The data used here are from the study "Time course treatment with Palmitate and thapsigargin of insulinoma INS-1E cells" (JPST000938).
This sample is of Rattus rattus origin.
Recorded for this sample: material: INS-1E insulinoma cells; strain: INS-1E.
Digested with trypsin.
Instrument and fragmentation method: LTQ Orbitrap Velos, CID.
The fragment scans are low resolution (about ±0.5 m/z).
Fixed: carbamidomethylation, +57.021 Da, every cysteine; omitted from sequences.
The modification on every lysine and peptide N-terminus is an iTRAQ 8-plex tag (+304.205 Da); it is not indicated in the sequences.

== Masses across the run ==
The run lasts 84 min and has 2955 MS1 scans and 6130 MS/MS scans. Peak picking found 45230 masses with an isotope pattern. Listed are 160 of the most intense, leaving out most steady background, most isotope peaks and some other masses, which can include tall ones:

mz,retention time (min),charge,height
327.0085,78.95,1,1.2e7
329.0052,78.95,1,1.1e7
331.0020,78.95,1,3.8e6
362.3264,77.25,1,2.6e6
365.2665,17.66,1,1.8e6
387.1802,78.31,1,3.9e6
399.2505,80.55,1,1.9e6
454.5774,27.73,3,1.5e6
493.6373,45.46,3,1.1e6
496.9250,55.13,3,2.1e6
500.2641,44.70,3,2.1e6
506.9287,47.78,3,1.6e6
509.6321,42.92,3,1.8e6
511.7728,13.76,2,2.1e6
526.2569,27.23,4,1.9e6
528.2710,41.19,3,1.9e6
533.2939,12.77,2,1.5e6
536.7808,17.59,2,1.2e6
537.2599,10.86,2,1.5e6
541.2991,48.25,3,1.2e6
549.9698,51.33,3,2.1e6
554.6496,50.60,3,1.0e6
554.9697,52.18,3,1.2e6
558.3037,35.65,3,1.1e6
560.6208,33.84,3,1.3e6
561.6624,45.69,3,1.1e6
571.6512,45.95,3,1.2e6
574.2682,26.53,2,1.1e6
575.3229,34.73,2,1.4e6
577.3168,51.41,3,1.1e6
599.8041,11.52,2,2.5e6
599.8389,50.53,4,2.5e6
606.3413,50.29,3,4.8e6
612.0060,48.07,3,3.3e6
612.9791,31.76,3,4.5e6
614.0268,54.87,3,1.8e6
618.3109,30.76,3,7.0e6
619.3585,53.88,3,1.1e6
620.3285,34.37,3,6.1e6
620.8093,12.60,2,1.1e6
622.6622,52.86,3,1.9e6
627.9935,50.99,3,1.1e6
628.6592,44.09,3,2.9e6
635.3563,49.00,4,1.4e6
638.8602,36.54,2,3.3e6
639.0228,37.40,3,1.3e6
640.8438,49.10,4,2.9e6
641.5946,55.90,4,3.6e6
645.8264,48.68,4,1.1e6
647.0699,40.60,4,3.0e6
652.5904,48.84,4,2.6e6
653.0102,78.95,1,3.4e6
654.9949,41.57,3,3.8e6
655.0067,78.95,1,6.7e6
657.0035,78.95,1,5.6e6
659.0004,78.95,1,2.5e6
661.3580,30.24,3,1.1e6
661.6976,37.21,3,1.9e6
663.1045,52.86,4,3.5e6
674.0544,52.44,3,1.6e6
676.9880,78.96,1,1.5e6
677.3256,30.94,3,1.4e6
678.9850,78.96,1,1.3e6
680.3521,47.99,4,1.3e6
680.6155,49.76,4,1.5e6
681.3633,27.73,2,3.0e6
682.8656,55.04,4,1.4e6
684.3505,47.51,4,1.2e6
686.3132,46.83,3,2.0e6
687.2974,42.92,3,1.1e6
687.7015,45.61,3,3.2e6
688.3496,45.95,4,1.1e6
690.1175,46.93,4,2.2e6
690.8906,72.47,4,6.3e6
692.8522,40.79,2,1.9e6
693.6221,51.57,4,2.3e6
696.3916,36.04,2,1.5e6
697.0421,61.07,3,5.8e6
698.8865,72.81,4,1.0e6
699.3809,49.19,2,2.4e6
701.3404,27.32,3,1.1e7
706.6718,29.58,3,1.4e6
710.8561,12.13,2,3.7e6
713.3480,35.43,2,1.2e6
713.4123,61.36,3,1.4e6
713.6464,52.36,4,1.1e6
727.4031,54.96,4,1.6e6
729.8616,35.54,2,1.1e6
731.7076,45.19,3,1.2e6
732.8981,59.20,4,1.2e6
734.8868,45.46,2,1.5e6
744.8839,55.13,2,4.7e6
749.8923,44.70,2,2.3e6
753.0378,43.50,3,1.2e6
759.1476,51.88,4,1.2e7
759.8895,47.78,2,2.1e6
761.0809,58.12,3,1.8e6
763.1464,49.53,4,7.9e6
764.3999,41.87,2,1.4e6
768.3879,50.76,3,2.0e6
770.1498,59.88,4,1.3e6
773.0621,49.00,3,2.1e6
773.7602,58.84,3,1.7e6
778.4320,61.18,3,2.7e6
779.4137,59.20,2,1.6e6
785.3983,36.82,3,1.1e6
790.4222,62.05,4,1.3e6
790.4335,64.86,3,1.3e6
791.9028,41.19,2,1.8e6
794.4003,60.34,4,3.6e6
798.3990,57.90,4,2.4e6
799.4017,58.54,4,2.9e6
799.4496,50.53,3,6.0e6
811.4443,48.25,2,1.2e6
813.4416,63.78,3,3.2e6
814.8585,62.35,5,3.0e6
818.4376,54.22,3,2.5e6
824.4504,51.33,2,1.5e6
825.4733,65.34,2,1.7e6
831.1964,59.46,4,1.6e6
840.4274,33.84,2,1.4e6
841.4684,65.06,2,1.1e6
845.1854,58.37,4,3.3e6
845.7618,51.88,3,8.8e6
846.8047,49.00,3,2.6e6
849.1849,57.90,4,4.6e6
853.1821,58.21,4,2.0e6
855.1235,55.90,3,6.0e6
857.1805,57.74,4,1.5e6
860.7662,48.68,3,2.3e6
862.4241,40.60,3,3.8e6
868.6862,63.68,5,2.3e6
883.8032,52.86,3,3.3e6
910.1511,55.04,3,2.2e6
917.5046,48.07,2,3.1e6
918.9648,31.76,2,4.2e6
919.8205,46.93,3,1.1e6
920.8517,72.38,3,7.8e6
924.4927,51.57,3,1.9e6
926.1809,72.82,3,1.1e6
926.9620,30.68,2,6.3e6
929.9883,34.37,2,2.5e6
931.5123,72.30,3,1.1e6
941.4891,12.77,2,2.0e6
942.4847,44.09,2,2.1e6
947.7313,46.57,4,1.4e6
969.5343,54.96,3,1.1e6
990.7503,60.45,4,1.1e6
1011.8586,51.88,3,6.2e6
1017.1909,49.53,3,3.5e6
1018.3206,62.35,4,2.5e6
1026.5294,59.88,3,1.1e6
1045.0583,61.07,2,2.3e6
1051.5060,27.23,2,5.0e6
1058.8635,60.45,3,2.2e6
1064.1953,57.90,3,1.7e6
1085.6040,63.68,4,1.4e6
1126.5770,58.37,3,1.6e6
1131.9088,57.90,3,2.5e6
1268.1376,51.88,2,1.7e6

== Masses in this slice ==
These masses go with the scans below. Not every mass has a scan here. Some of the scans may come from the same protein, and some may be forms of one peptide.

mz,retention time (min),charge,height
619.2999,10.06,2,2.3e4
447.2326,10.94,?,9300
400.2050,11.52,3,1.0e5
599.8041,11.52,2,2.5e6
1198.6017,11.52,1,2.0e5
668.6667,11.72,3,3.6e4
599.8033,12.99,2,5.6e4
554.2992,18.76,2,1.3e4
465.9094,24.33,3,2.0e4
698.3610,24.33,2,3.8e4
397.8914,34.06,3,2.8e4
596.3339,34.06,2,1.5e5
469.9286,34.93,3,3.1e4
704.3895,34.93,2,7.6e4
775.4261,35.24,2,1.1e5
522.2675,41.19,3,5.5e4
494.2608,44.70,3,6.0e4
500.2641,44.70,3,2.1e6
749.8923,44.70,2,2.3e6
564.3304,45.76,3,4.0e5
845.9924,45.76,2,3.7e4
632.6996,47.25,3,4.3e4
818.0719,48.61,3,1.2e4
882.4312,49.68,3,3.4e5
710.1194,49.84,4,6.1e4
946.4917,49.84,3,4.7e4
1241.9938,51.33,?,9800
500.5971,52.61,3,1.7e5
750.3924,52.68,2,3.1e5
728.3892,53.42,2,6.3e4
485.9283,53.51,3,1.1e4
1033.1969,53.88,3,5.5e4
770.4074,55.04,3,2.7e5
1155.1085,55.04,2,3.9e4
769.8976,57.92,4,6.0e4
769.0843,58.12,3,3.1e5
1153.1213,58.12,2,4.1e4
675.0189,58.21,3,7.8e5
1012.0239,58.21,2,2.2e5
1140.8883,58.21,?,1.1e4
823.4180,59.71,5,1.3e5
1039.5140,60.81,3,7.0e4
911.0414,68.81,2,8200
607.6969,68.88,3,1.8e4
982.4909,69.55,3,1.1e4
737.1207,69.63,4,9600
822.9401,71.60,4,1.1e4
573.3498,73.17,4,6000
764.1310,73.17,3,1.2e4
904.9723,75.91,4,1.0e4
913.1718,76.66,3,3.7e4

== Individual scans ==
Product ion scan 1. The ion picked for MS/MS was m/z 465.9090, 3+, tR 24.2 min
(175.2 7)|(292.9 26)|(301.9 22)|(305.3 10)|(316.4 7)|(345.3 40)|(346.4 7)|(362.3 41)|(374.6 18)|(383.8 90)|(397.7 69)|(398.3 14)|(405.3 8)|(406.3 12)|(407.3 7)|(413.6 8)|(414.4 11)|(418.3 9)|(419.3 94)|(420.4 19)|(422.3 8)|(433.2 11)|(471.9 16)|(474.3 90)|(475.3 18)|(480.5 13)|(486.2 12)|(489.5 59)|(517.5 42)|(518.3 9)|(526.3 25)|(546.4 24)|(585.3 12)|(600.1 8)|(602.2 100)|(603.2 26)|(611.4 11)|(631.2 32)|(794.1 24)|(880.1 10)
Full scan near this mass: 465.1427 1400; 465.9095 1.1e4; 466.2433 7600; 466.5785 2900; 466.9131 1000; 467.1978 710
Peak labels: 175.2 = y1, 345.3 = y3, 474.3 = y4, 602.2 = y5, 301.9 = y5^2+, 489.5 = y8^2+, 362.3 = b1, 419.3 = b2, 631.2 = b4, 316.4 = b4^2+, 397.7 = b5^2+, 526.3 = b7^2+, 611.4 = b9^2+, 585.3 = y5-NH3, 292.9 = y5-H2O^2+, 517.5 = b7-H2O^2+ or y9^2+, 420.4 = b2 iso1, 475.3 = y4 iso1, 603.2 = y5 iso1
Match: GGPN[Deamidated]YQEGLR (confidence 0.95)

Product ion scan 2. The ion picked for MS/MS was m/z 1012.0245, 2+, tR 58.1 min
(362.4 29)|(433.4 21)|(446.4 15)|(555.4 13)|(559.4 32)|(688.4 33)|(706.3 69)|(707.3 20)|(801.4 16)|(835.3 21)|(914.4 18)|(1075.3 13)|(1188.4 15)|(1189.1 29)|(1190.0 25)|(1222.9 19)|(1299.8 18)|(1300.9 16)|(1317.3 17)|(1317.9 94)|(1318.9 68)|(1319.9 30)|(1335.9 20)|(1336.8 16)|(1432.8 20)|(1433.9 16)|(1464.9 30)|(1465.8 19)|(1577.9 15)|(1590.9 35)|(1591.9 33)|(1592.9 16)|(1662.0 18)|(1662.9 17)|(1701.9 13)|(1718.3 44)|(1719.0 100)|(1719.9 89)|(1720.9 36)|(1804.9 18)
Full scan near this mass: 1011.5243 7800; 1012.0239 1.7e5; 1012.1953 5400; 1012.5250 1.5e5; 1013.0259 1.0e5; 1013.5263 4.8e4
Peak labels: 446.4 = y4, 559.4 = y5, 688.4 = y6, 801.4 = y7, 914.4 = y8, 1189.1 = y10, 1317.9 = y11, 1432.8 = y12, 1590.9 = y14, 1662.0 = y15, 362.4 = b1, 433.4 = b2, 706.3 = b5, 835.3 = b6, 1222.9 = b9, 1335.9 = b10, 1464.9 = b11, 1577.9 = b12, 1299.8 = y11-H2O, 707.3 = b5 iso1, 1190.0 = y10 iso1, 1300.9 = y11-H2O iso1, 1318.9 = y11 iso1, 1336.8 = b10 iso1, 1433.9 = y12 iso1, 1465.8 = b11 iso1, 1591.9 = y14 iso1, 1662.9 = y15 iso1
Match: GAGTDENCLIEILASR (confidence 0.99)

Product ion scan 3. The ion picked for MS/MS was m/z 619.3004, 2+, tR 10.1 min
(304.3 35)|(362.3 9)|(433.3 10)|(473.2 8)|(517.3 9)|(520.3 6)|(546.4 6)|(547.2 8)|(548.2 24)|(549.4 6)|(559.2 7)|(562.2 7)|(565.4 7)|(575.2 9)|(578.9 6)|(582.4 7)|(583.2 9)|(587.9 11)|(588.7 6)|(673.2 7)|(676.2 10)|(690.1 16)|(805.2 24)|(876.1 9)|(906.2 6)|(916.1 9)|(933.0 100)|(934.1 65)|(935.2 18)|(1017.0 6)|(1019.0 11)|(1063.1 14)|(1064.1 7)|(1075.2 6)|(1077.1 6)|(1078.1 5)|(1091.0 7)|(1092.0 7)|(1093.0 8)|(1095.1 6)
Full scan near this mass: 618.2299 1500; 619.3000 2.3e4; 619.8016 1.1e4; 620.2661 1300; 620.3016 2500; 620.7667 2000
Peak labels: 304.3 = y2, 433.3 = y3, 562.2 = y4, 690.1 = y5, 876.1 = y7, 362.3 = b1, 548.2 = b3, 676.2 = b4, 805.2 = b5, 1063.1 = b7, 673.2 = y5-NH3, 520.3 = a3, 906.2 = a6, 549.4 = b3 iso1, 1064.1 = b7 iso1
Match: GGEQEEER (confidence 0.99)

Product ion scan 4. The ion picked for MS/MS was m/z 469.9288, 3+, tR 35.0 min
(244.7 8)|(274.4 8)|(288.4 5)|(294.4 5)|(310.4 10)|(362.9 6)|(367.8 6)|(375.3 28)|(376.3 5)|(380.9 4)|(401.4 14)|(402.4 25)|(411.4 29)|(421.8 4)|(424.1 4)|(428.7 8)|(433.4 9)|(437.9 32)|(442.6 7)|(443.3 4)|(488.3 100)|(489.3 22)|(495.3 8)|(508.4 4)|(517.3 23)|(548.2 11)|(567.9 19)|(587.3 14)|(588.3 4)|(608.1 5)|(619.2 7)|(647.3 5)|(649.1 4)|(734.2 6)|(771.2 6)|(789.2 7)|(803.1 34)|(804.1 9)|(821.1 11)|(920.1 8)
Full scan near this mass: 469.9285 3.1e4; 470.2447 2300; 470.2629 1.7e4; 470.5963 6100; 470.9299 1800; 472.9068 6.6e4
Peak labels: 375.3 = y3, 244.7 = y4^2+, 587.3 = y5, 294.4 = y5^2+, 789.2 = y7, 433.4 = b1, 548.2 = b2, 619.2 = b3, 734.2 = b4, 821.1 = b5, 411.4 = b5^2+, 517.3 = b7^2+, 567.9 = b8^2+, 402.4 = b5-H2O^2+, 508.4 = b7-H2O^2+, 488.3 = y4 or y9^2+, 376.3 = y3 iso1, 588.3 = y5 iso1
Match: QDADSVITVR (confidence 0.99)

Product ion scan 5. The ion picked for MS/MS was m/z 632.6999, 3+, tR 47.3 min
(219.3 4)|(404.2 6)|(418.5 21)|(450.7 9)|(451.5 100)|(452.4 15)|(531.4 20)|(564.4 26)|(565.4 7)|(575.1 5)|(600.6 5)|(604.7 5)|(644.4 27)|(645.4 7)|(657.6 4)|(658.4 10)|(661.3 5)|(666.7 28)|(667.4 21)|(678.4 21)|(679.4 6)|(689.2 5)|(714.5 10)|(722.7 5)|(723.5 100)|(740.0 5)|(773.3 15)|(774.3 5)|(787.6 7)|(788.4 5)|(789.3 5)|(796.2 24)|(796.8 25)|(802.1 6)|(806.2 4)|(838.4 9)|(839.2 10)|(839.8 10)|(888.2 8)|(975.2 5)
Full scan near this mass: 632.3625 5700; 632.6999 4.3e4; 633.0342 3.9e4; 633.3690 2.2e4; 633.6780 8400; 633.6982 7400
Peak labels: 451.5 = y1, 564.4 = y2, 678.4 = y3, 740.0 = y10^2+, 418.5 = b1, 531.4 = b2, 644.4 = b3, 773.3 = b4, 666.7 = b9^2+, 723.5 = b10^2+, 661.3 = y3-NH3, 714.5 = b10-H2O^2+, 452.4 = y1 iso1, 565.4 = y2 iso1, 645.4 = b3 iso1, 679.4 = y3 iso1, 774.3 = b4 iso1
Match: ILIEDSDQNLK (confidence 0.99)

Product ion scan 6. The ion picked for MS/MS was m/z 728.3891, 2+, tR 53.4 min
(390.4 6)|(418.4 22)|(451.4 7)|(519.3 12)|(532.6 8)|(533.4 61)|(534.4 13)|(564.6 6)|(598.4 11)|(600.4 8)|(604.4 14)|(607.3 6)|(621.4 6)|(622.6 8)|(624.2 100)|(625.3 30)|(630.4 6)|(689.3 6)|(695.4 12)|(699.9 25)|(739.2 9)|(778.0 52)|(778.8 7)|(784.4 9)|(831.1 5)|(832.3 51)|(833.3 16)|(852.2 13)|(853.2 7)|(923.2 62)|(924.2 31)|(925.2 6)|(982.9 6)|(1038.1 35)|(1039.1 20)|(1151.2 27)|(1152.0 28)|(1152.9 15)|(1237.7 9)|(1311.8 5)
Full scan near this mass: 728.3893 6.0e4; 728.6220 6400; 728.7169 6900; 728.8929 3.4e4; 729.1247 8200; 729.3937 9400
Peak labels: 624.2 = y6, 739.2 = y7, 852.2 = y8, 923.2 = y9, 1038.1 = y10, 533.4 = b2, 604.4 = b3, 832.3 = b5, 607.3 = y6-NH3, 689.3 = a4, 534.4 = b2 iso1, 625.3 = y6 iso1, 833.3 = b5 iso1, 853.2 = y8 iso1, 924.2 = y9 iso1, 1039.1 = y10 iso1
Match: LDALDSFGSAR (confidence 0.99)

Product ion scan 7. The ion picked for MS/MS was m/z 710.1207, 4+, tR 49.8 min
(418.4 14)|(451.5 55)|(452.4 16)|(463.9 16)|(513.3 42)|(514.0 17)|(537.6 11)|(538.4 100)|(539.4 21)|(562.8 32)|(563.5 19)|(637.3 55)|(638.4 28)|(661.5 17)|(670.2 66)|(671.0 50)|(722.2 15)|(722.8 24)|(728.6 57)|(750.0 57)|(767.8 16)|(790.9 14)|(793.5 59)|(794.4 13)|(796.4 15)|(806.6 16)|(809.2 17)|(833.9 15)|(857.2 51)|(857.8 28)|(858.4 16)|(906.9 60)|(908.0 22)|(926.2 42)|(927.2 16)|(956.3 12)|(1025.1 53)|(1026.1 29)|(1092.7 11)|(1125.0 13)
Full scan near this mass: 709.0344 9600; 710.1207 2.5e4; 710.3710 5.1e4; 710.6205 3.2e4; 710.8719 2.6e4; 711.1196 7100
Peak labels: 451.5 = y1, 538.4 = y2, 637.3 = y3, 750.0 = y12^2+, 793.5 = y13^2+, 857.2 = y14^2+, 906.9 = y15^2+, 926.2 = b6, 956.3 = y16^2+ or b16-H2O^2+, 452.4 = y1 iso1, 539.4 = y2 iso1, 927.2 = b6 iso1
Match: FADGCAVVQSGDTAVM[Oxidation]VTAVSK (confidence 0.99)

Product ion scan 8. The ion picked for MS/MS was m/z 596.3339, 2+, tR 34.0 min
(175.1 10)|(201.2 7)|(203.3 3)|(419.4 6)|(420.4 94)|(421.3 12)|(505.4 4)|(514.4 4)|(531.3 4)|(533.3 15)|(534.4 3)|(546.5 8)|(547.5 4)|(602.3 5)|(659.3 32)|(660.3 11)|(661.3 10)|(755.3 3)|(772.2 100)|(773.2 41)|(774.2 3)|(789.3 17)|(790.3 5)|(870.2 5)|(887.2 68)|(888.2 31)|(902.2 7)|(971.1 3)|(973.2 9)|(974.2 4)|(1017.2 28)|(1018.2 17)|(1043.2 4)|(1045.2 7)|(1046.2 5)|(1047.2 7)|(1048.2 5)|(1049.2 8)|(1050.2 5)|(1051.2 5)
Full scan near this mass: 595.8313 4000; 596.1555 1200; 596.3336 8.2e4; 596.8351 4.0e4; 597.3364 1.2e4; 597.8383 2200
Peak labels: 175.1 = y1, 531.3 = y4, 602.3 = y5, 659.3 = y6, 772.2 = y7, 420.4 = b1, 533.3 = b2, 789.3 = b5, 1017.2 = b7, 755.3 = y7-NH3, 505.4 = a2, 421.3 = b1 iso1, 534.4 = b2 iso1, 660.3 = y6 iso1, 773.2 = y7 iso1, 790.3 = b5 iso1, 1018.2 = b7 iso1
Match: DLGAQLDR (confidence 0.99)

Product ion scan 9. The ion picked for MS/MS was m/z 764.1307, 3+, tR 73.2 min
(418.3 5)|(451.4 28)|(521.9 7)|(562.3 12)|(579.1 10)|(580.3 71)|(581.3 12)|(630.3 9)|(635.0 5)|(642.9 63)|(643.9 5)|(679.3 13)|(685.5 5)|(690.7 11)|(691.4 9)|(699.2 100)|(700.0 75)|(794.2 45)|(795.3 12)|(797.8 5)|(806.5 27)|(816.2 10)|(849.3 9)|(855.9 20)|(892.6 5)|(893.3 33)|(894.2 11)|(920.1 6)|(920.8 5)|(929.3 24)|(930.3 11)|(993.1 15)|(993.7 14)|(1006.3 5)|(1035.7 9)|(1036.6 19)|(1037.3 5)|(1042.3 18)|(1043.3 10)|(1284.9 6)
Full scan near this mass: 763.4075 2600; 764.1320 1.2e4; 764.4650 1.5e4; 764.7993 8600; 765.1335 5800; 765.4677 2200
Peak labels: 580.3 = y2, 679.3 = y3, 794.2 = y4, 893.3 = y5, 1006.3 = y6, 418.3 = b1, 630.3 = b3, 816.2 = b5, 929.3 = b6, 1042.3 = b7, 521.9 = b7^2+, 579.1 = b8^2+, 642.9 = b9^2+, 699.2 = b10^2+, 806.5 = b12^2+, 855.9 = b13^2+, 581.3 = y2 iso1, 795.3 = y4 iso1, 894.2 = y5 iso1, 930.3 = b6 iso1, 1043.3 = b7 iso1
Match: LLVDAILNQLVDVEK (confidence 0.99)

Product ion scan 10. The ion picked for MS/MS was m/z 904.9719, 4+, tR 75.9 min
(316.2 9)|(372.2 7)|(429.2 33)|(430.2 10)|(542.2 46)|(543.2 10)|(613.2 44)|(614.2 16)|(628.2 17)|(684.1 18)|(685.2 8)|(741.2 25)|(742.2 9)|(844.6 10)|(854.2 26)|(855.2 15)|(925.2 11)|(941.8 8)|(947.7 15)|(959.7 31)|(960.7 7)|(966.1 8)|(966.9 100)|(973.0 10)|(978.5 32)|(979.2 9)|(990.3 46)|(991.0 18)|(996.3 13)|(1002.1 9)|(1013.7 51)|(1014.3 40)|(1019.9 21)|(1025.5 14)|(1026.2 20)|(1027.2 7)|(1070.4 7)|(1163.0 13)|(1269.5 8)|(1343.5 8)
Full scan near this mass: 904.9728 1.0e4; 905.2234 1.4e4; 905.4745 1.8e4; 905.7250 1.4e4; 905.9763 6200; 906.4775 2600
Peak labels: no assignments
Match: none found

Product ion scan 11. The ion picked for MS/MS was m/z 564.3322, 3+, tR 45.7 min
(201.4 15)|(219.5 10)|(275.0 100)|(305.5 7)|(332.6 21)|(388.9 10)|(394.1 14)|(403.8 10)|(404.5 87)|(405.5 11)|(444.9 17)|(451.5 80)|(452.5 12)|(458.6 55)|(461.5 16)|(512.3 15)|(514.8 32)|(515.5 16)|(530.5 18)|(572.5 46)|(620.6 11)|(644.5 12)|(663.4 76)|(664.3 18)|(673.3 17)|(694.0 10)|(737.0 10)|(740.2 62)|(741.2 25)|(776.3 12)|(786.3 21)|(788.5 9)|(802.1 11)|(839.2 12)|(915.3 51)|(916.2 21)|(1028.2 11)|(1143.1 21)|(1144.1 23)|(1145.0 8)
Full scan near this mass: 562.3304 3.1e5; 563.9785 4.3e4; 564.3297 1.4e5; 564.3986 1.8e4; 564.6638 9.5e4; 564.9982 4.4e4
Peak labels: 451.5 = y1, 275.0 = y2^2+, 663.4 = y3, 776.3 = y4, 388.9 = y4^2+, 644.5 = y9^2+, 404.5 = b1, 461.5 = b2, 673.3 = b4, 786.3 = b5, 394.1 = b5^2+, 915.3 = b6, 458.6 = b6^2+, 514.8 = b7^2+, 572.5 = b8^2+, 620.6 = b9^2+, 530.5 = a3 or y2-H2O, 405.5 = b1 iso1, 452.5 = y1 iso1, 664.3 = y3 iso1, 916.2 = b6 iso1
Match: VGPDLELDPK (confidence 0.99)

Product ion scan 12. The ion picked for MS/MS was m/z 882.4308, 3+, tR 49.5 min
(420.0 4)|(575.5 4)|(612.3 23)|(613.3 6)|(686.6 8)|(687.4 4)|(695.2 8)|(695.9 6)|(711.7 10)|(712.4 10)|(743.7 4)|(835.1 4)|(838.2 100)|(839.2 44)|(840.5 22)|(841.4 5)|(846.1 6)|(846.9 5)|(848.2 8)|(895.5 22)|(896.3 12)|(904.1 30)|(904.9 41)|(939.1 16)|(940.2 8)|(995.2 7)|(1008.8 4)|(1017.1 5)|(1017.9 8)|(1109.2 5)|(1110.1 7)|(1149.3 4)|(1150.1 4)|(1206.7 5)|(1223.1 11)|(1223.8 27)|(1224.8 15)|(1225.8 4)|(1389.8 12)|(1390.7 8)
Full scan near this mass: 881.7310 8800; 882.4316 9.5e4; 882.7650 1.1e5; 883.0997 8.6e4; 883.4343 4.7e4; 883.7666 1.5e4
Peak labels: no assignments
Match: no confident match

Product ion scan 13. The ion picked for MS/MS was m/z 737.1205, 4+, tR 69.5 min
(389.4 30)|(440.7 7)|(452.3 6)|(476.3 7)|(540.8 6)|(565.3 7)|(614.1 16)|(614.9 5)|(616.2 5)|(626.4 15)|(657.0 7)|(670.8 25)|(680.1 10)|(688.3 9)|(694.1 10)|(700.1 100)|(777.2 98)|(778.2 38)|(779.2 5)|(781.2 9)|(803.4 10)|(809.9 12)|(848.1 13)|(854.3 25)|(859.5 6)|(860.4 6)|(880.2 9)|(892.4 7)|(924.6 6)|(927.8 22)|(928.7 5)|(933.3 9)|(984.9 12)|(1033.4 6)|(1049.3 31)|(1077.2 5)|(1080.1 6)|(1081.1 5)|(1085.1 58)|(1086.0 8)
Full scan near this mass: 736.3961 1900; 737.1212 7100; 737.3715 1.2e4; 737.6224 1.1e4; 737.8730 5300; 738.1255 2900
Peak labels: 680.1 = y5, 777.2 = y6, 389.4 = y6^2+, 848.1 = y7, 688.3 = y11^2+, 803.4 = y13^2+, 1033.4 = y17^2+, 781.2 = b4, 880.2 = b5, 614.1 = b8^2+, 670.8 = b9^2+, 854.3 = b12^2+, 927.8 = b13^2+, 984.9 = b14^2+, 1049.3 = b15^2+, 1085.1 = b16^2+, 616.2 = b3-H2O, 933.3 = y15^2+ or b6-H2O, 778.2 = y6 iso1
Match: DITFVAEFLTEHFNEAPDLYNR (confidence 0.99)

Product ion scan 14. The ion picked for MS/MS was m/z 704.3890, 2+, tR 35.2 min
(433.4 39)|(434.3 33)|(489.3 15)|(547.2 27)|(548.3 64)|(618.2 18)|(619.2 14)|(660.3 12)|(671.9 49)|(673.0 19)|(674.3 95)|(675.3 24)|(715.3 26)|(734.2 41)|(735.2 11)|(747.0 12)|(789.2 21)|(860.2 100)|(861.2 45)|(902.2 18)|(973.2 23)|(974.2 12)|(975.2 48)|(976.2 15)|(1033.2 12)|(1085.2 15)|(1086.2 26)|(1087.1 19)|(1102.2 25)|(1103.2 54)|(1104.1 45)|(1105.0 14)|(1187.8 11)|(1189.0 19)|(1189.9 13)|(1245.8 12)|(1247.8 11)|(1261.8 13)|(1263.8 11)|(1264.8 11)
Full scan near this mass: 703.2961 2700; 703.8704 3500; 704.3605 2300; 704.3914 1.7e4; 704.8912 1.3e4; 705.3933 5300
Same neutral mass as scan 4, at another charge and at about the same time. The peaks in common include that scan's b1, b2, b4 and y7.
Peak labels: 674.3 = y6, 789.2 = y7, 860.2 = y8, 975.2 = y9, 433.4 = b1, 548.3 = b2, 734.2 = b4, 902.2 = b6-H2O, 675.3 = y6 iso1, 735.2 = b4 iso1, 861.2 = y8 iso1, 976.2 = y9 iso1
Match: QDADSVITVR (confidence 0.99)

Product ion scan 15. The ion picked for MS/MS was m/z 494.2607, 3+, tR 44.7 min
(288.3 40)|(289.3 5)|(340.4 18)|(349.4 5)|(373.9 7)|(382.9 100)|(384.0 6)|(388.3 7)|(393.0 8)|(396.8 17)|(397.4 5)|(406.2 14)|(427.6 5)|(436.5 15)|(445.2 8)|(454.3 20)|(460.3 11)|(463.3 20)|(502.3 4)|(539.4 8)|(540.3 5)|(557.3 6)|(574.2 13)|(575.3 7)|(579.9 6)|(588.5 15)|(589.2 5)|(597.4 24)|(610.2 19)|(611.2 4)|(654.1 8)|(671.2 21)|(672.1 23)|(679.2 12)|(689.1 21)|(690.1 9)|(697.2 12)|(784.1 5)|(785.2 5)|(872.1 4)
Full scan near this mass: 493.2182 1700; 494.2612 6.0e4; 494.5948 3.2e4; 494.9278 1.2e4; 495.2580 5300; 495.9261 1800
Peak labels: 288.3 = y2, 460.3 = y4, 574.2 = y5, 689.1 = y6, 436.5 = y8^2+, 406.2 = b1, 463.3 = b2, 610.2 = b3, 679.2 = b4, 396.8 = b5^2+, 454.3 = b6^2+, 597.4 = b9^2+, 502.3 = b7-H2O^2+, 588.5 = b9-H2O^2+, 445.2 = b2-H2O or b6-H2O^2+, 611.2 = b3 iso1, 690.1 = y6 iso1
Match: TGFS[Dehydrated]LDNGDLR (confidence 0.70); or TGFSLD[Dehydrated]NGDLR (confidence 0.10); or none of these (confidence 0.20)
These differ only in where the modification sits.

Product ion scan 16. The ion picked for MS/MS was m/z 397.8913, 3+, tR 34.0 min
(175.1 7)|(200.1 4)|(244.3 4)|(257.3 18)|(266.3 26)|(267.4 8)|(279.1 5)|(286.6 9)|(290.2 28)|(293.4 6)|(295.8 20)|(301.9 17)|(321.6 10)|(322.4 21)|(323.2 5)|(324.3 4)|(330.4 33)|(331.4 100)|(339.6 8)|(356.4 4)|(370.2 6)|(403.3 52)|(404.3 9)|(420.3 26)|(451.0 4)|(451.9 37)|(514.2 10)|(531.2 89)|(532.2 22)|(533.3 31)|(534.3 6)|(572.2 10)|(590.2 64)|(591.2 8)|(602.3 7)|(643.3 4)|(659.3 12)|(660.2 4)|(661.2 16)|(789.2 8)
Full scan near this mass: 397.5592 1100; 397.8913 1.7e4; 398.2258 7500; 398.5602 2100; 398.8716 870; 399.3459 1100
The same neutral mass as scan 8, in a different charge state and at about the same time. Recurring here: that scan's b1, b2, y1, y4, y5 and y6.
Peak labels: 175.1 = y1, 290.2 = y2, 403.3 = y3, 531.2 = y4, 266.3 = y4^2+, 602.3 = y5, 301.9 = y5^2+, 659.3 = y6, 330.4 = y6^2+, 420.3 = b1, 533.3 = b2, 590.2 = b3, 295.8 = b3^2+, 661.2 = b4, 331.4 = b4^2+, 451.9 = b6^2+, 514.2 = y4-NH3, 257.3 = y4-H2O^2+, 572.2 = b3-H2O, 643.3 = b4-H2O, 322.4 = b4-H2O^2+, 404.3 = y3 iso1, 532.2 = y4 iso1, 534.3 = b2 iso1, 591.2 = b3 iso1, 660.2 = y6 iso1
Match: DLGAQLDR (confidence 0.99)

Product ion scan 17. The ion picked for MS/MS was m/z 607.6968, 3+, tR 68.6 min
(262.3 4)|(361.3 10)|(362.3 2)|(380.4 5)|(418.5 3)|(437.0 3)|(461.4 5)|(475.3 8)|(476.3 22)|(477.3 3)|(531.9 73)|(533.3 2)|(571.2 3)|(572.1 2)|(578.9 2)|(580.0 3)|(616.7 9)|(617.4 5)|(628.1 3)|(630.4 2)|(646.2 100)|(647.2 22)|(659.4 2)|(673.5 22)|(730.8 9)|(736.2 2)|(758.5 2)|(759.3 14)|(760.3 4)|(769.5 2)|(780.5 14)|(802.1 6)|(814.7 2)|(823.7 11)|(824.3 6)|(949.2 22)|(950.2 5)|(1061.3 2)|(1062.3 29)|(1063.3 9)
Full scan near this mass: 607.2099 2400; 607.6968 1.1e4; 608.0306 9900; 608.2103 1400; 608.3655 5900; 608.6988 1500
Peak labels: 361.3 = y3, 476.3 = y4, 646.2 = y6, 759.3 = y7, 380.4 = y7^2+, 437.0 = y8^2+, 630.4 = b3, 949.2 = b6, 475.3 = b6^2+, 531.9 = b7^2+, 616.7 = b9^2+, 673.5 = b10^2+, 730.8 = b11^2+, 780.5 = b12^2+, 823.7 = b13^2+, 571.2 = y5-H2O, 362.3 = y3 iso1, 477.3 = y4 iso1, 647.2 = y6 iso1, 760.3 = y7 iso1, 950.2 = b6 iso1
Match: LLVDGFLLGIDVSR (confidence 0.99)

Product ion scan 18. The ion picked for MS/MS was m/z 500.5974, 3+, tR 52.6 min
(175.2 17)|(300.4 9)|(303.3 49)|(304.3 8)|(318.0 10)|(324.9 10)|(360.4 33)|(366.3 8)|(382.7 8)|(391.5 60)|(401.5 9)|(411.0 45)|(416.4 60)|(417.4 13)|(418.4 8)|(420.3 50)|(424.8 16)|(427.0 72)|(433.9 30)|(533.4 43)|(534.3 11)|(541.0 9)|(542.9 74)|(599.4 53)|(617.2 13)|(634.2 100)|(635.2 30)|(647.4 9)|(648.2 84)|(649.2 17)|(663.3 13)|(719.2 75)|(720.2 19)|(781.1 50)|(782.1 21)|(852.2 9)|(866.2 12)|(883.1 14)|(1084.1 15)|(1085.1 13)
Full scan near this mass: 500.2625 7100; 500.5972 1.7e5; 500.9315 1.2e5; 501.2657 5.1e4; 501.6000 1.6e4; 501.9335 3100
Peak labels: 175.2 = y1, 303.3 = y2, 416.4 = y3, 634.2 = y4, 318.0 = y4^2+, 781.1 = y5, 391.5 = y5^2+, 427.0 = y6^2+, 541.0 = y8^2+, 420.3 = b1, 533.4 = b2, 648.2 = b3, 324.9 = b3^2+, 719.2 = b4, 360.4 = b4^2+, 433.9 = b5^2+, 542.9 = b6^2+, 599.4 = b7^2+, 663.3 = b8^2+, 617.2 = y4-NH3, 424.8 = b5-H2O^2+, 417.4 = y3 iso1, 534.3 = b2 iso1, 635.2 = y4 iso1, 649.2 = b3 iso1, 720.2 = b4 iso1, 782.1 = y5 iso1
Match: DIDAFW[Dioxidation]LQR (confidence 0.90)

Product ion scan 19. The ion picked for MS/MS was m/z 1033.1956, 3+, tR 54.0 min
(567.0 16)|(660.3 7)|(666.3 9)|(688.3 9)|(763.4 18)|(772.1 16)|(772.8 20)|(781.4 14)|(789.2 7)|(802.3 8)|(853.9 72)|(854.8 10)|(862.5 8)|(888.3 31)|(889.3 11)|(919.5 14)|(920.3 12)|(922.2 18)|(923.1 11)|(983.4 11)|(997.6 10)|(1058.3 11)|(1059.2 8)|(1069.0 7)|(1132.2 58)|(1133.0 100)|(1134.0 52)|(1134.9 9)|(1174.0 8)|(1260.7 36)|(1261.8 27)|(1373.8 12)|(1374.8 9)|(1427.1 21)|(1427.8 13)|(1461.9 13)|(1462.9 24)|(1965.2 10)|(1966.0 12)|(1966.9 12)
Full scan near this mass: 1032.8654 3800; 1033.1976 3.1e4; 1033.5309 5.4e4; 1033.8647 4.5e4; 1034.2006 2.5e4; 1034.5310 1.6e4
Peak labels: 688.3 = y6, 922.2 = y8, 567.0 = y10^2+, 1260.7 = y11, 1373.8 = y12, 660.3 = b3, 789.2 = b4, 888.3 = b5, 1058.3 = b7, 666.3 = b10^2+, 781.4 = b12^2+, 919.5 = b14^2+, 983.4 = b15^2+, 1132.2 = b18^2+, 1427.1 = b23^2+, 1461.9 = b24^2+, 853.9 = b13-H2O^2+, 772.8 = b12-H2O^2+ or b12-NH3^2+, 889.3 = b5 iso1, 923.1 = y8 iso1, 1059.2 = b7 iso1, 1261.8 = y11 iso1, 1374.8 = y12 iso1
Match: QVQEVGLDGTETYLQPLSM[Oxidation]SQNLAR (confidence 0.90)

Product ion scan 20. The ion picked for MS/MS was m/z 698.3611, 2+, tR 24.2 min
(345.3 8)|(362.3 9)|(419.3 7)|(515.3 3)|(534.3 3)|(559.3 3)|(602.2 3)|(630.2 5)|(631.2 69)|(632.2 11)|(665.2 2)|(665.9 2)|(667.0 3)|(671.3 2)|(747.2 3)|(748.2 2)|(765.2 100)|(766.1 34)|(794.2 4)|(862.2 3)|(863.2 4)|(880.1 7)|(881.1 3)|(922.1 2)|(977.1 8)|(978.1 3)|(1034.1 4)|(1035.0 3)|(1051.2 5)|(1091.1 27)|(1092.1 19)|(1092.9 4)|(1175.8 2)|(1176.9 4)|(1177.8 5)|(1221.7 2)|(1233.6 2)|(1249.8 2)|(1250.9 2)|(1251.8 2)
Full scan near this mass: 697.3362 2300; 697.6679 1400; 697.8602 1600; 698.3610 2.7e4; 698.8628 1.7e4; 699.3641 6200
The same neutral mass as scan 1, in a different charge state and at about the same time. Shared peaks include that scan's b1, b4, y3 and y5.
Peak labels: 345.3 = y3, 602.2 = y5, 765.2 = y6, 880.1 = y7, 977.1 = y8, 362.3 = b1, 631.2 = b4, 794.2 = b5, 922.1 = b6, 1051.2 = b7, 747.2 = y6-H2O, 862.2 = y7-H2O, 863.2 = y7-NH3, 1091.1 = b8-NH3, 632.2 = b4 iso1, 766.1 = y6 iso1, 881.1 = y7 iso1, 978.1 = y8 iso1, 1092.1 = b8-NH3 iso1
Match: GGPN[Deamidated]YQEGLR (confidence 0.99)

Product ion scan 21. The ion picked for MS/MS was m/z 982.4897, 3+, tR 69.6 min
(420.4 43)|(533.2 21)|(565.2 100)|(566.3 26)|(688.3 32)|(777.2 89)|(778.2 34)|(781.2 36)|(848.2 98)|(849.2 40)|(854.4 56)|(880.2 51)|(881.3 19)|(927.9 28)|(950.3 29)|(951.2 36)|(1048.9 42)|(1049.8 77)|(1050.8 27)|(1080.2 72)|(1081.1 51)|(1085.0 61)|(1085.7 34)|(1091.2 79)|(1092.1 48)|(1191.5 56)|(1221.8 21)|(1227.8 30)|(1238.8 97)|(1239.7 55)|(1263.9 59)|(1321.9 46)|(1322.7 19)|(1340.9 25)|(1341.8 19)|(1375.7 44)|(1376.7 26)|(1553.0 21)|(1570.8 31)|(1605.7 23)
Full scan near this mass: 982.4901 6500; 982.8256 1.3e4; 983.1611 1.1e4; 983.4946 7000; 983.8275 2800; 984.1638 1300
The same neutral mass as scan 13, at another charge and at about the same time. Shared peaks include scan 13's b5, b12^2+, b13^2+, b15^2+, b16^2+, y6, y7 and y11^2+.
Peak labels: 565.2 = y4, 777.2 = y6, 848.2 = y7, 1091.2 = y9, 1375.7 = y11, 688.3 = y11^2+, 1605.7 = y13, 1263.9 = y21^2+, 533.2 = b2, 781.2 = b4, 880.2 = b5, 951.2 = b6, 1080.2 = b7, 854.4 = b12^2+, 927.9 = b13^2+, 1049.8 = b15^2+, 1085.0 = b16^2+, 1191.5 = b18^2+, 566.3 = y4 iso1, 778.2 = y6 iso1, 849.2 = y7 iso1, 881.3 = b5 iso1, 1081.1 = b7 iso1, 1092.1 = y9 iso1, 1376.7 = y11 iso1
Match: DITFVAEFLTEHFNEAPDLYNR (confidence 0.99)

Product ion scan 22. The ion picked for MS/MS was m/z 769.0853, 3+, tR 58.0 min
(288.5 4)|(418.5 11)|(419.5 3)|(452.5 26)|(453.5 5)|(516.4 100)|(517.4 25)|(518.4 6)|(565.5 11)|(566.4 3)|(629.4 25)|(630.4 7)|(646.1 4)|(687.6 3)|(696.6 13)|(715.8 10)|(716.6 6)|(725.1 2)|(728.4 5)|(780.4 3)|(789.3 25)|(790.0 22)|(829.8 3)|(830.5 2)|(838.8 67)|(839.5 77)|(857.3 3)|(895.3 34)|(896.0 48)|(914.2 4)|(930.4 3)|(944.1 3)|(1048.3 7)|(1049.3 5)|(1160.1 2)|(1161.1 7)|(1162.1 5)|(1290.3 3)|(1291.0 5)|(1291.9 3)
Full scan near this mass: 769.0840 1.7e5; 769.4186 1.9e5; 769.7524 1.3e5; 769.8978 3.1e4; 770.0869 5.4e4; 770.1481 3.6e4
Peak labels: 516.4 = y4, 629.4 = y5, 418.5 = b1, 565.5 = b2, 1291.0 = b9, 646.1 = b9^2+, 696.6 = b10^2+, 725.1 = b11^2+, 789.3 = b12^2+, 838.8 = b13^2+, 896.0 = b14^2+, 944.1 = b15^2+, 687.6 = b10-H2O^2+, 419.5 = b1 iso1, 517.4 = y4 iso1, 566.4 = b2 iso1, 630.4 = y5 iso1, 1291.9 = b9 iso1
Match: IFPGDTILETGEVIPPM[Oxidation]R (confidence 0.99)

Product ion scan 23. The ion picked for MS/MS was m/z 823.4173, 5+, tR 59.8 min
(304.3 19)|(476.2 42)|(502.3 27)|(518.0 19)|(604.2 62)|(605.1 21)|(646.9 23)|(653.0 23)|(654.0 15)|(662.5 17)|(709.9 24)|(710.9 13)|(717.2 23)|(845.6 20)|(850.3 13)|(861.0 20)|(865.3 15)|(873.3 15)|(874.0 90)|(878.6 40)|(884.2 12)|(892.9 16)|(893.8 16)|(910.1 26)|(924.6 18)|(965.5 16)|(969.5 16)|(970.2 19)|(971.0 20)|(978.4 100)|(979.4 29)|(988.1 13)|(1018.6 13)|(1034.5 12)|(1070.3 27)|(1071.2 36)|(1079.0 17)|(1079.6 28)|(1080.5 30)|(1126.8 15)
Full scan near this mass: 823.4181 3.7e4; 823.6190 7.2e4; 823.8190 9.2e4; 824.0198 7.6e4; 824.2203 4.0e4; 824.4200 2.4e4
Peak labels: no assignments
Match: no confident match

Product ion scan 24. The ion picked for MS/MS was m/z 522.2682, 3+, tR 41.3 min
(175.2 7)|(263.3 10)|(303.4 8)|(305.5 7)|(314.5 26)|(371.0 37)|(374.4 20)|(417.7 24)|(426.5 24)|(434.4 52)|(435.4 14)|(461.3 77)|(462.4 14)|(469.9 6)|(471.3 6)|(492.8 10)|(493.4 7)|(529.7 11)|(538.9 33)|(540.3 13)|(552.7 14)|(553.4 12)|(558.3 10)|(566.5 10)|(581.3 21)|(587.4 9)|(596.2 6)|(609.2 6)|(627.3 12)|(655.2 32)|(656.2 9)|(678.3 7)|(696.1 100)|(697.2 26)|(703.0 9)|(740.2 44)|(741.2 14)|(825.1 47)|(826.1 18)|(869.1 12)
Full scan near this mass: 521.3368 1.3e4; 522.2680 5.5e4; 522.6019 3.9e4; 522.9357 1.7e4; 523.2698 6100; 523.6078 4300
Peak labels: 175.2 = y1, 374.4 = y3, 461.3 = y4, 558.3 = y5, 627.3 = y6, 314.5 = y6^2+, 740.2 = y7, 371.0 = y7^2+, 492.8 = y9^2+, 566.5 = y10^2+, 434.4 = b1, 581.3 = b2, 825.1 = b4, 469.9 = b5^2+, 552.7 = b7^2+, 596.2 = b8^2+, 609.2 = y6-H2O, 678.3 = b3-H2O, 587.4 = b8-H2O^2+, 696.1 = b10^2+ or b3, 462.4 = y4 iso1, 741.2 = y7 iso1, 826.1 = b4 iso1
Match: EFDELS[Dehydrated]PSAQR (confidence 0.85); or none of these (confidence 0.15)

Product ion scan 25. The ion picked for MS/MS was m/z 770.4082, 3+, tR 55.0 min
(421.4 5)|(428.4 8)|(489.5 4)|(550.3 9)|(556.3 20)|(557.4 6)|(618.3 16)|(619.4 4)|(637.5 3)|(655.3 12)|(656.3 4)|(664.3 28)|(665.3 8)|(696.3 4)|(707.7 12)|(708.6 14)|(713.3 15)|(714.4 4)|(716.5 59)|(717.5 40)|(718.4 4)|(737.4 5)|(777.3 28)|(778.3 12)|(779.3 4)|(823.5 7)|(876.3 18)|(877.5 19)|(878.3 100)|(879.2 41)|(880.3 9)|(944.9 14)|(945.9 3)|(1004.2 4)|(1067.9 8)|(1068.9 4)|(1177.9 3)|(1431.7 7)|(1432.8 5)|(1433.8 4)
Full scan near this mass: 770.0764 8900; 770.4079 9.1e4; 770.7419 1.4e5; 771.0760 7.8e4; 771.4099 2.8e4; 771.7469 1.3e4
Peak labels: 421.4 = y3, 550.3 = y4, 664.3 = y5, 777.3 = y6, 876.3 = y7, 1431.7 = y12, 716.5 = y12^2+, 489.5 = b2, 618.3 = b3, 878.3 = b5, 823.5 = b12^2+, 944.9 = b14^2+, 1067.9 = b16^2+, 708.6 = b10-H2O^2+, 737.4 = a4, 619.4 = b3 iso1, 665.3 = y5 iso1, 778.3 = y6 iso1, 879.2 = b5 iso1, 1432.8 = y12 iso1
Match: ALEFIPSDQQVINEM[Oxidation]VR (confidence 0.99)

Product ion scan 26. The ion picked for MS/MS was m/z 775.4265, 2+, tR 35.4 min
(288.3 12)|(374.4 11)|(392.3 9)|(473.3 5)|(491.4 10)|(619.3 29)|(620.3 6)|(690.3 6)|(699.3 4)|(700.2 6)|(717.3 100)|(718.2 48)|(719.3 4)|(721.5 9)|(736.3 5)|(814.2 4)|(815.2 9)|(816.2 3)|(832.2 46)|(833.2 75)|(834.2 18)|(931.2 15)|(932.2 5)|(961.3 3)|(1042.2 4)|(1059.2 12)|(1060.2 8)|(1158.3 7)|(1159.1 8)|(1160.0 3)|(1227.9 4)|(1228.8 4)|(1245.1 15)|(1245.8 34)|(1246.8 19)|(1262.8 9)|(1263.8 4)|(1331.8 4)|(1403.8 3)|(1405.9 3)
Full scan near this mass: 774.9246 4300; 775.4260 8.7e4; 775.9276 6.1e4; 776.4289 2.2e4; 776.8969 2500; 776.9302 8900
Peak labels: 288.3 = y2, 717.3 = y7, 832.2 = y8, 931.2 = y9, 1059.2 = y10, 1158.3 = y11, 392.3 = b1, 491.4 = b2, 619.3 = b3, 833.2 = b5, 961.3 = b7, 699.3 = y7-H2O, 814.2 = y8-H2O, 473.3 = b2-H2O, 690.3 = a4, 815.2 = b5-H2O or y8-NH3, 620.3 = b3 iso1, 834.2 = b5 iso1, 932.2 = y9 iso1, 1060.2 = y10 iso1
Match: SVQVN[Deamidated]GAATELR (confidence 0.99)

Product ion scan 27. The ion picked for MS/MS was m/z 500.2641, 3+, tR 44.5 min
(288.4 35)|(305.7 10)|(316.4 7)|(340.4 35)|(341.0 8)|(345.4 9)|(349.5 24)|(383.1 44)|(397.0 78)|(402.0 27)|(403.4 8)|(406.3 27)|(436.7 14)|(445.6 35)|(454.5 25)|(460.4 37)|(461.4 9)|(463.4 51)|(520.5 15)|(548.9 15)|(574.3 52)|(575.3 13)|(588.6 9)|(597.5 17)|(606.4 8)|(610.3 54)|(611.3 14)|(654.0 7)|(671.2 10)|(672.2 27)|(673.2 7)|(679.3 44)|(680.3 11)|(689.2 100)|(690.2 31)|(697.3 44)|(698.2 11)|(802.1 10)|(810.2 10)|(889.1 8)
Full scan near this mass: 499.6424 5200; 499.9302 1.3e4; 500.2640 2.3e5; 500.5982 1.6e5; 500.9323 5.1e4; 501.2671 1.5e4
Peak labels: 288.4 = y2, 403.4 = y3, 460.4 = y4, 574.3 = y5, 689.2 = y6, 345.4 = y6^2+, 402.0 = y7^2+, 445.6 = y8^2+, 406.3 = b1, 610.3 = b3, 697.3 = b4, 520.5 = b7^2+, 548.9 = b8^2+, 606.4 = b9^2+, 679.3 = b4-H2O, 397.0 = b5-H2O^2+, 454.5 = b6-H2O^2+, 597.5 = b9-H2O^2+, 654.0 = b10-H2O^2+, 463.4 = b2 or b6^2+, 461.4 = y4 iso1, 575.3 = y5 iso1, 611.3 = b3 iso1, 680.3 = b4-H2O iso1, 690.2 = y6 iso1, 698.2 = b4 iso1
Match: TGFSLDNGDLR (confidence 0.99)

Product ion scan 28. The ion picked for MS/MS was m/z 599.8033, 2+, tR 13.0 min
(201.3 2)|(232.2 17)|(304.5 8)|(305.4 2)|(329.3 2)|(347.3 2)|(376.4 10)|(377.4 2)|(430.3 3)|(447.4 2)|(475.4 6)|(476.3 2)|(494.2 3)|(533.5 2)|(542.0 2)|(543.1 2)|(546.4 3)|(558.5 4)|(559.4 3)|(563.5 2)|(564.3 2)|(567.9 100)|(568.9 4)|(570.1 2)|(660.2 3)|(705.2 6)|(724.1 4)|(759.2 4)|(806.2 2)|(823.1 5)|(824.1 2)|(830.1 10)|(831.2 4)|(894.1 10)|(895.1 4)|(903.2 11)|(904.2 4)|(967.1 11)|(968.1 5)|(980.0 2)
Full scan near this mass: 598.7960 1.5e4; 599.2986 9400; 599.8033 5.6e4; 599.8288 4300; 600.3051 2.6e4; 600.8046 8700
Peak labels: 232.2 = y2, 494.2 = y4, 724.1 = y6, 823.1 = y7, 376.4 = b1, 475.4 = b2, 705.2 = b4, 967.1 = b6, 377.4 = b1 iso1, 476.3 = b2 iso1, 824.1 = y7 iso1, 968.1 = b6 iso1
Match: AVTEM[Oxidation]N[Deamidated]GR (confidence 0.99)

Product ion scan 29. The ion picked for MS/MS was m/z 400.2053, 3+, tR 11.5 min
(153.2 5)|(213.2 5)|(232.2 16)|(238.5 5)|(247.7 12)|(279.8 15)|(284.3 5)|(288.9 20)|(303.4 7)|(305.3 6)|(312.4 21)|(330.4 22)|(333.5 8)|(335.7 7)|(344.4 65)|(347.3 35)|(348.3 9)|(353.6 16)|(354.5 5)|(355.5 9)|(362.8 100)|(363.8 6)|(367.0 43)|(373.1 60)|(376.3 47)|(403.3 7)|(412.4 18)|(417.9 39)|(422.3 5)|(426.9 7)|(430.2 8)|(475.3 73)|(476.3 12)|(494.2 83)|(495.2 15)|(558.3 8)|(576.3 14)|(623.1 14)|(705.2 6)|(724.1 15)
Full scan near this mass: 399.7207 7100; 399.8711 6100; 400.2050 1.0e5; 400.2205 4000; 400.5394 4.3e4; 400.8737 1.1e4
Same neutral mass as scan 28, at another charge. The peaks in common include scan 28's b1, b2, b4, y2, y4 and y6.
Peak labels: 232.2 = y2, 347.3 = y3, 494.2 = y4, 247.7 = y4^2+, 623.1 = y5, 312.4 = y5^2+, 724.1 = y6, 362.8 = y6^2+, 412.4 = y7^2+, 376.3 = b1, 475.3 = b2, 576.3 = b3, 288.9 = b3^2+, 705.2 = b4, 426.9 = b5^2+, 403.3 = y7-H2O^2+, 558.3 = b3-H2O, 344.4 = b4-H2O^2+, 417.9 = b5-H2O^2+, 353.6 = b4^2+ or y6-H2O^2+, 476.3 = b2 iso1, 495.2 = y4 iso1
Match: AVTEM[Oxidation]N[Deamidated]GR (confidence 0.98)

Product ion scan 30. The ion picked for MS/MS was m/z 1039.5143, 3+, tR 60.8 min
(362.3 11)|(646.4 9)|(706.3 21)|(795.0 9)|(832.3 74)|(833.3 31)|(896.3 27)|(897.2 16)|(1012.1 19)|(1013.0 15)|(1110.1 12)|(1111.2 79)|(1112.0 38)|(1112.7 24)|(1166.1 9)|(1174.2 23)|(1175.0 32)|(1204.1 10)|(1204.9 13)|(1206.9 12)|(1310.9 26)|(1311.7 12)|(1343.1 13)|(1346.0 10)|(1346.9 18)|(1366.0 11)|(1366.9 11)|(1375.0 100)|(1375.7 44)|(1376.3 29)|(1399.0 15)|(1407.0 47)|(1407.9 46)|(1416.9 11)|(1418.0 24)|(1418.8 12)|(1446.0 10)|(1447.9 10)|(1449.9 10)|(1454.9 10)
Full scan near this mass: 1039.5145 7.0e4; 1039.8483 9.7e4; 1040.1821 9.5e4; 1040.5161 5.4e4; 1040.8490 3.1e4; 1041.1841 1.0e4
Peak labels: 896.3 = y7, 1112.7 = y9, 1343.1 = y23^2+, 362.3 = b1, 706.3 = b5, 1111.2 = b18^2+, 1204.1 = b20^2+, 897.2 = y7 iso1
Match: GAGTDENCLIEILASRTN[Deamidated]GEIFQM[Oxidation]R (confidence 0.70); or none of these (confidence 0.30)

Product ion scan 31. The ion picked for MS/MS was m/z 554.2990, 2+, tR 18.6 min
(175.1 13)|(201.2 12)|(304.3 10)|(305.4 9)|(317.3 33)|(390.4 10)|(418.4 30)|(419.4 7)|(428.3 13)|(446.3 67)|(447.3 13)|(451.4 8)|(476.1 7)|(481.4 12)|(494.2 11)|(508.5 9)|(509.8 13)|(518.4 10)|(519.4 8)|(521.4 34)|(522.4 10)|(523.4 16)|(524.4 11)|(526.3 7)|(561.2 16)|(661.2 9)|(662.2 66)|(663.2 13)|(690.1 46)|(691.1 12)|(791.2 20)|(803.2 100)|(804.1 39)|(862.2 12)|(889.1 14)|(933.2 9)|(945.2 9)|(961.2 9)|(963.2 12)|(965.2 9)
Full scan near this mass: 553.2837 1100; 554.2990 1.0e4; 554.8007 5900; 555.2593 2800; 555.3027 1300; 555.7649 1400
Peak labels: 175.1 = y1, 317.3 = y3, 446.3 = y4, 561.2 = y5, 690.1 = y6, 418.4 = b1, 662.2 = b3, 791.2 = b4, 862.2 = b5, 419.4 = b1 iso1, 447.3 = y4 iso1, 663.2 = b3 iso1, 691.1 = y6 iso1
Match: LEDEAAR (confidence 0.98)

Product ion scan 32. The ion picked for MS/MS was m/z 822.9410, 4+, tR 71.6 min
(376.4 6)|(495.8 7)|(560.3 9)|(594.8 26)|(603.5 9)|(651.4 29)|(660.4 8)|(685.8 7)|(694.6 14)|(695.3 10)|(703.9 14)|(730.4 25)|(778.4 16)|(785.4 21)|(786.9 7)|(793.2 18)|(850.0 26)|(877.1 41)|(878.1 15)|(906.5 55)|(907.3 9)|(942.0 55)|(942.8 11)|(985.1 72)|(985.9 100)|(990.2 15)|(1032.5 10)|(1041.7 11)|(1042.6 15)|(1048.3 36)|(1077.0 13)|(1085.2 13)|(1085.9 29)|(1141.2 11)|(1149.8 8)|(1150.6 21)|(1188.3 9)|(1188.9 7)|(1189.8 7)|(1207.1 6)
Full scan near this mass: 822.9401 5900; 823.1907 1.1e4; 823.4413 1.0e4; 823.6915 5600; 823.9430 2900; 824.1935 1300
Peak labels: 685.8 = y9^2+, 785.4 = y11^2+, 850.0 = y12^2+, 906.5 = y13^2+, 942.0 = y14^2+, 985.9 = y15^2+, 1085.9 = y17^2+, 1150.6 = y18^2+, 1207.1 = y19^2+, 376.4 = b1, 877.1 = b5, 495.8 = b6^2+, 660.4 = b9^2+, 703.9 = b10^2+, 1048.3 = b23^3+, 1141.2 = y18-H2O^2+, 730.4 = b4-H2O, 786.9 = b12-H2O^2+, 878.1 = b5 iso1
Match: AEDQELESLSAIEAELEKVAHQLQ (confidence 0.99)

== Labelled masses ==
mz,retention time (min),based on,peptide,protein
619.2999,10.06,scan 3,GGEQEEER,Nudc
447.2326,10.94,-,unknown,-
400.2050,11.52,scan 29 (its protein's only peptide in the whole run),AVTEM[Oxidation]N[Deamidated]GR,Pabpc1 (rests on one peptide)
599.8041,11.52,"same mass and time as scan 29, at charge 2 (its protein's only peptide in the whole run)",AVTEM[Oxidation]N[Deamidated]GR,Pabpc1 (rests on one peptide)
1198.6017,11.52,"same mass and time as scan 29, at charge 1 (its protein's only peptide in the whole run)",AVTEM[Oxidation]N[Deamidated]GR,Pabpc1 (rests on one peptide)
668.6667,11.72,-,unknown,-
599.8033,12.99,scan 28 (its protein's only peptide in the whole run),AVTEM[Oxidation]N[Deamidated]GR,Pabpc1 (rests on one peptide)
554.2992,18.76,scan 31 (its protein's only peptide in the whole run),LEDEAAR,Itsn2 (rests on one peptide)
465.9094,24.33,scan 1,GGPN[Deamidated]YQEGLR,Acly
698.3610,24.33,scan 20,GGPN[Deamidated]YQEGLR,Acly
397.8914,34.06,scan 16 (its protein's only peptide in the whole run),DLGAQLDR,Acap2 (rests on one peptide)
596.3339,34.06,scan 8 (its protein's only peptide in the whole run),DLGAQLDR,Acap2 (rests on one peptide)
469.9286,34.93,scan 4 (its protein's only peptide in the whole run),QDADSVITVR,Acbd3 (rests on one peptide)
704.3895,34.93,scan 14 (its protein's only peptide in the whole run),QDADSVITVR,Acbd3 (rests on one peptide)
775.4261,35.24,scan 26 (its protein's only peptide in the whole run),SVQVN[Deamidated]GAATELR,Larp4b (rests on one peptide)
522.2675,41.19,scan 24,EFDELS[Dehydrated]PSAQR,Atp2a2
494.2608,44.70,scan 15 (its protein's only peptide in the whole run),TGFS[Dehydrated]LDNGDLR (uncertain),"Nsfl1c, if the peptide is right (rests on one peptide)"
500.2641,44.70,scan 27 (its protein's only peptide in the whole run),TGFSLDNGDLR,Nsfl1c (rests on one peptide)
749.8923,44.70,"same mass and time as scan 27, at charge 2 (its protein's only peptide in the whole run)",TGFSLDNGDLR,Nsfl1c (rests on one peptide)
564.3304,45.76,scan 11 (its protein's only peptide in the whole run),VGPDLELDPK,Tnks1bp1 (rests on one peptide)
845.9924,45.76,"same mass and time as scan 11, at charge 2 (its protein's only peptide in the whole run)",VGPDLELDPK,Tnks1bp1 (rests on one peptide)
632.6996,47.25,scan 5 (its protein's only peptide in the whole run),ILIEDSDQNLK,Ap3d1 (rests on one peptide)
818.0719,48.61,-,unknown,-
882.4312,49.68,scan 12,unknown,-
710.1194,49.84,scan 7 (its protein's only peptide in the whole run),FADGCAVVQSGDTAVM[Oxidation]VTAVSK,Pnpt1 (rests on one peptide)
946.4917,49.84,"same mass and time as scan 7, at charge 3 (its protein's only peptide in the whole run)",FADGCAVVQSGDTAVM[Oxidation]VTAVSK,Pnpt1 (rests on one peptide)
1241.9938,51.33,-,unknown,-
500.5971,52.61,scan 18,DIDAFW[Dioxidation]LQR,Snrnp200
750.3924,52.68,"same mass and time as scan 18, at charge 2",DIDAFW[Dioxidation]LQR,Snrnp200
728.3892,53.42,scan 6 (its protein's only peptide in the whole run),LDALDSFGSAR,Zc3h7b (rests on one peptide)
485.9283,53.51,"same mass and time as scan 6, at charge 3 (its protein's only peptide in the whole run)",LDALDSFGSAR,Zc3h7b (rests on one peptide)
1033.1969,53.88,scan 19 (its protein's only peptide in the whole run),QVQEVGLDGTETYLQPLSM[Oxidation]SQNLAR,Med17 (rests on one peptide)
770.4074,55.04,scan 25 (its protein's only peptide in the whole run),ALEFIPSDQQVINEM[Oxidation]VR,Pum1 (rests on one peptide)
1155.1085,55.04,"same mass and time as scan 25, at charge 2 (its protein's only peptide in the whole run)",ALEFIPSDQQVINEM[Oxidation]VR,Pum1 (rests on one peptide)
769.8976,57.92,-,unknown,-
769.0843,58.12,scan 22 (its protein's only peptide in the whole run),IFPGDTILETGEVIPPM[Oxidation]R,Ndufb6 (rests on one peptide)
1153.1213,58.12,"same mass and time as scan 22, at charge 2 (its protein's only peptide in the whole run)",IFPGDTILETGEVIPPM[Oxidation]R,Ndufb6 (rests on one peptide)
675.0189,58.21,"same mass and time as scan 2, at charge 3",GAGTDENCLIEILASR,Anxa10
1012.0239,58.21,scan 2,GAGTDENCLIEILASR,Anxa10
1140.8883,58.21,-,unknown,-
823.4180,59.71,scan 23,unknown,-
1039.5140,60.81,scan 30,GAGTDENCLIEILASRTN[Deamidated]GEIFQM[Oxidation]R (uncertain),"Anxa10, if the peptide is right"
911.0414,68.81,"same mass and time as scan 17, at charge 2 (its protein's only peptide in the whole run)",LLVDGFLLGIDVSR,Arhgap35 (rests on one peptide)
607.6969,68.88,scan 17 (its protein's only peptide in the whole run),LLVDGFLLGIDVSR,Arhgap35 (rests on one peptide)
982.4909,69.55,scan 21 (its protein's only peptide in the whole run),DITFVAEFLTEHFNEAPDLYNR,Anapc4 (rests on one peptide)
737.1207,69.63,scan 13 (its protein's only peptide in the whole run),DITFVAEFLTEHFNEAPDLYNR,Anapc4 (rests on one peptide)
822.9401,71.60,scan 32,AEDQELESLSAIEAELEKVAHQLQ,Chga
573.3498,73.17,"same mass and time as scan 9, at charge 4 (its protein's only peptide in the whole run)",LLVDAILNQLVDVEK,Ufsp2 (rests on one peptide)
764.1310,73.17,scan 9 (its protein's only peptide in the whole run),LLVDAILNQLVDVEK,Ufsp2 (rests on one peptide)
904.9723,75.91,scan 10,unknown,-
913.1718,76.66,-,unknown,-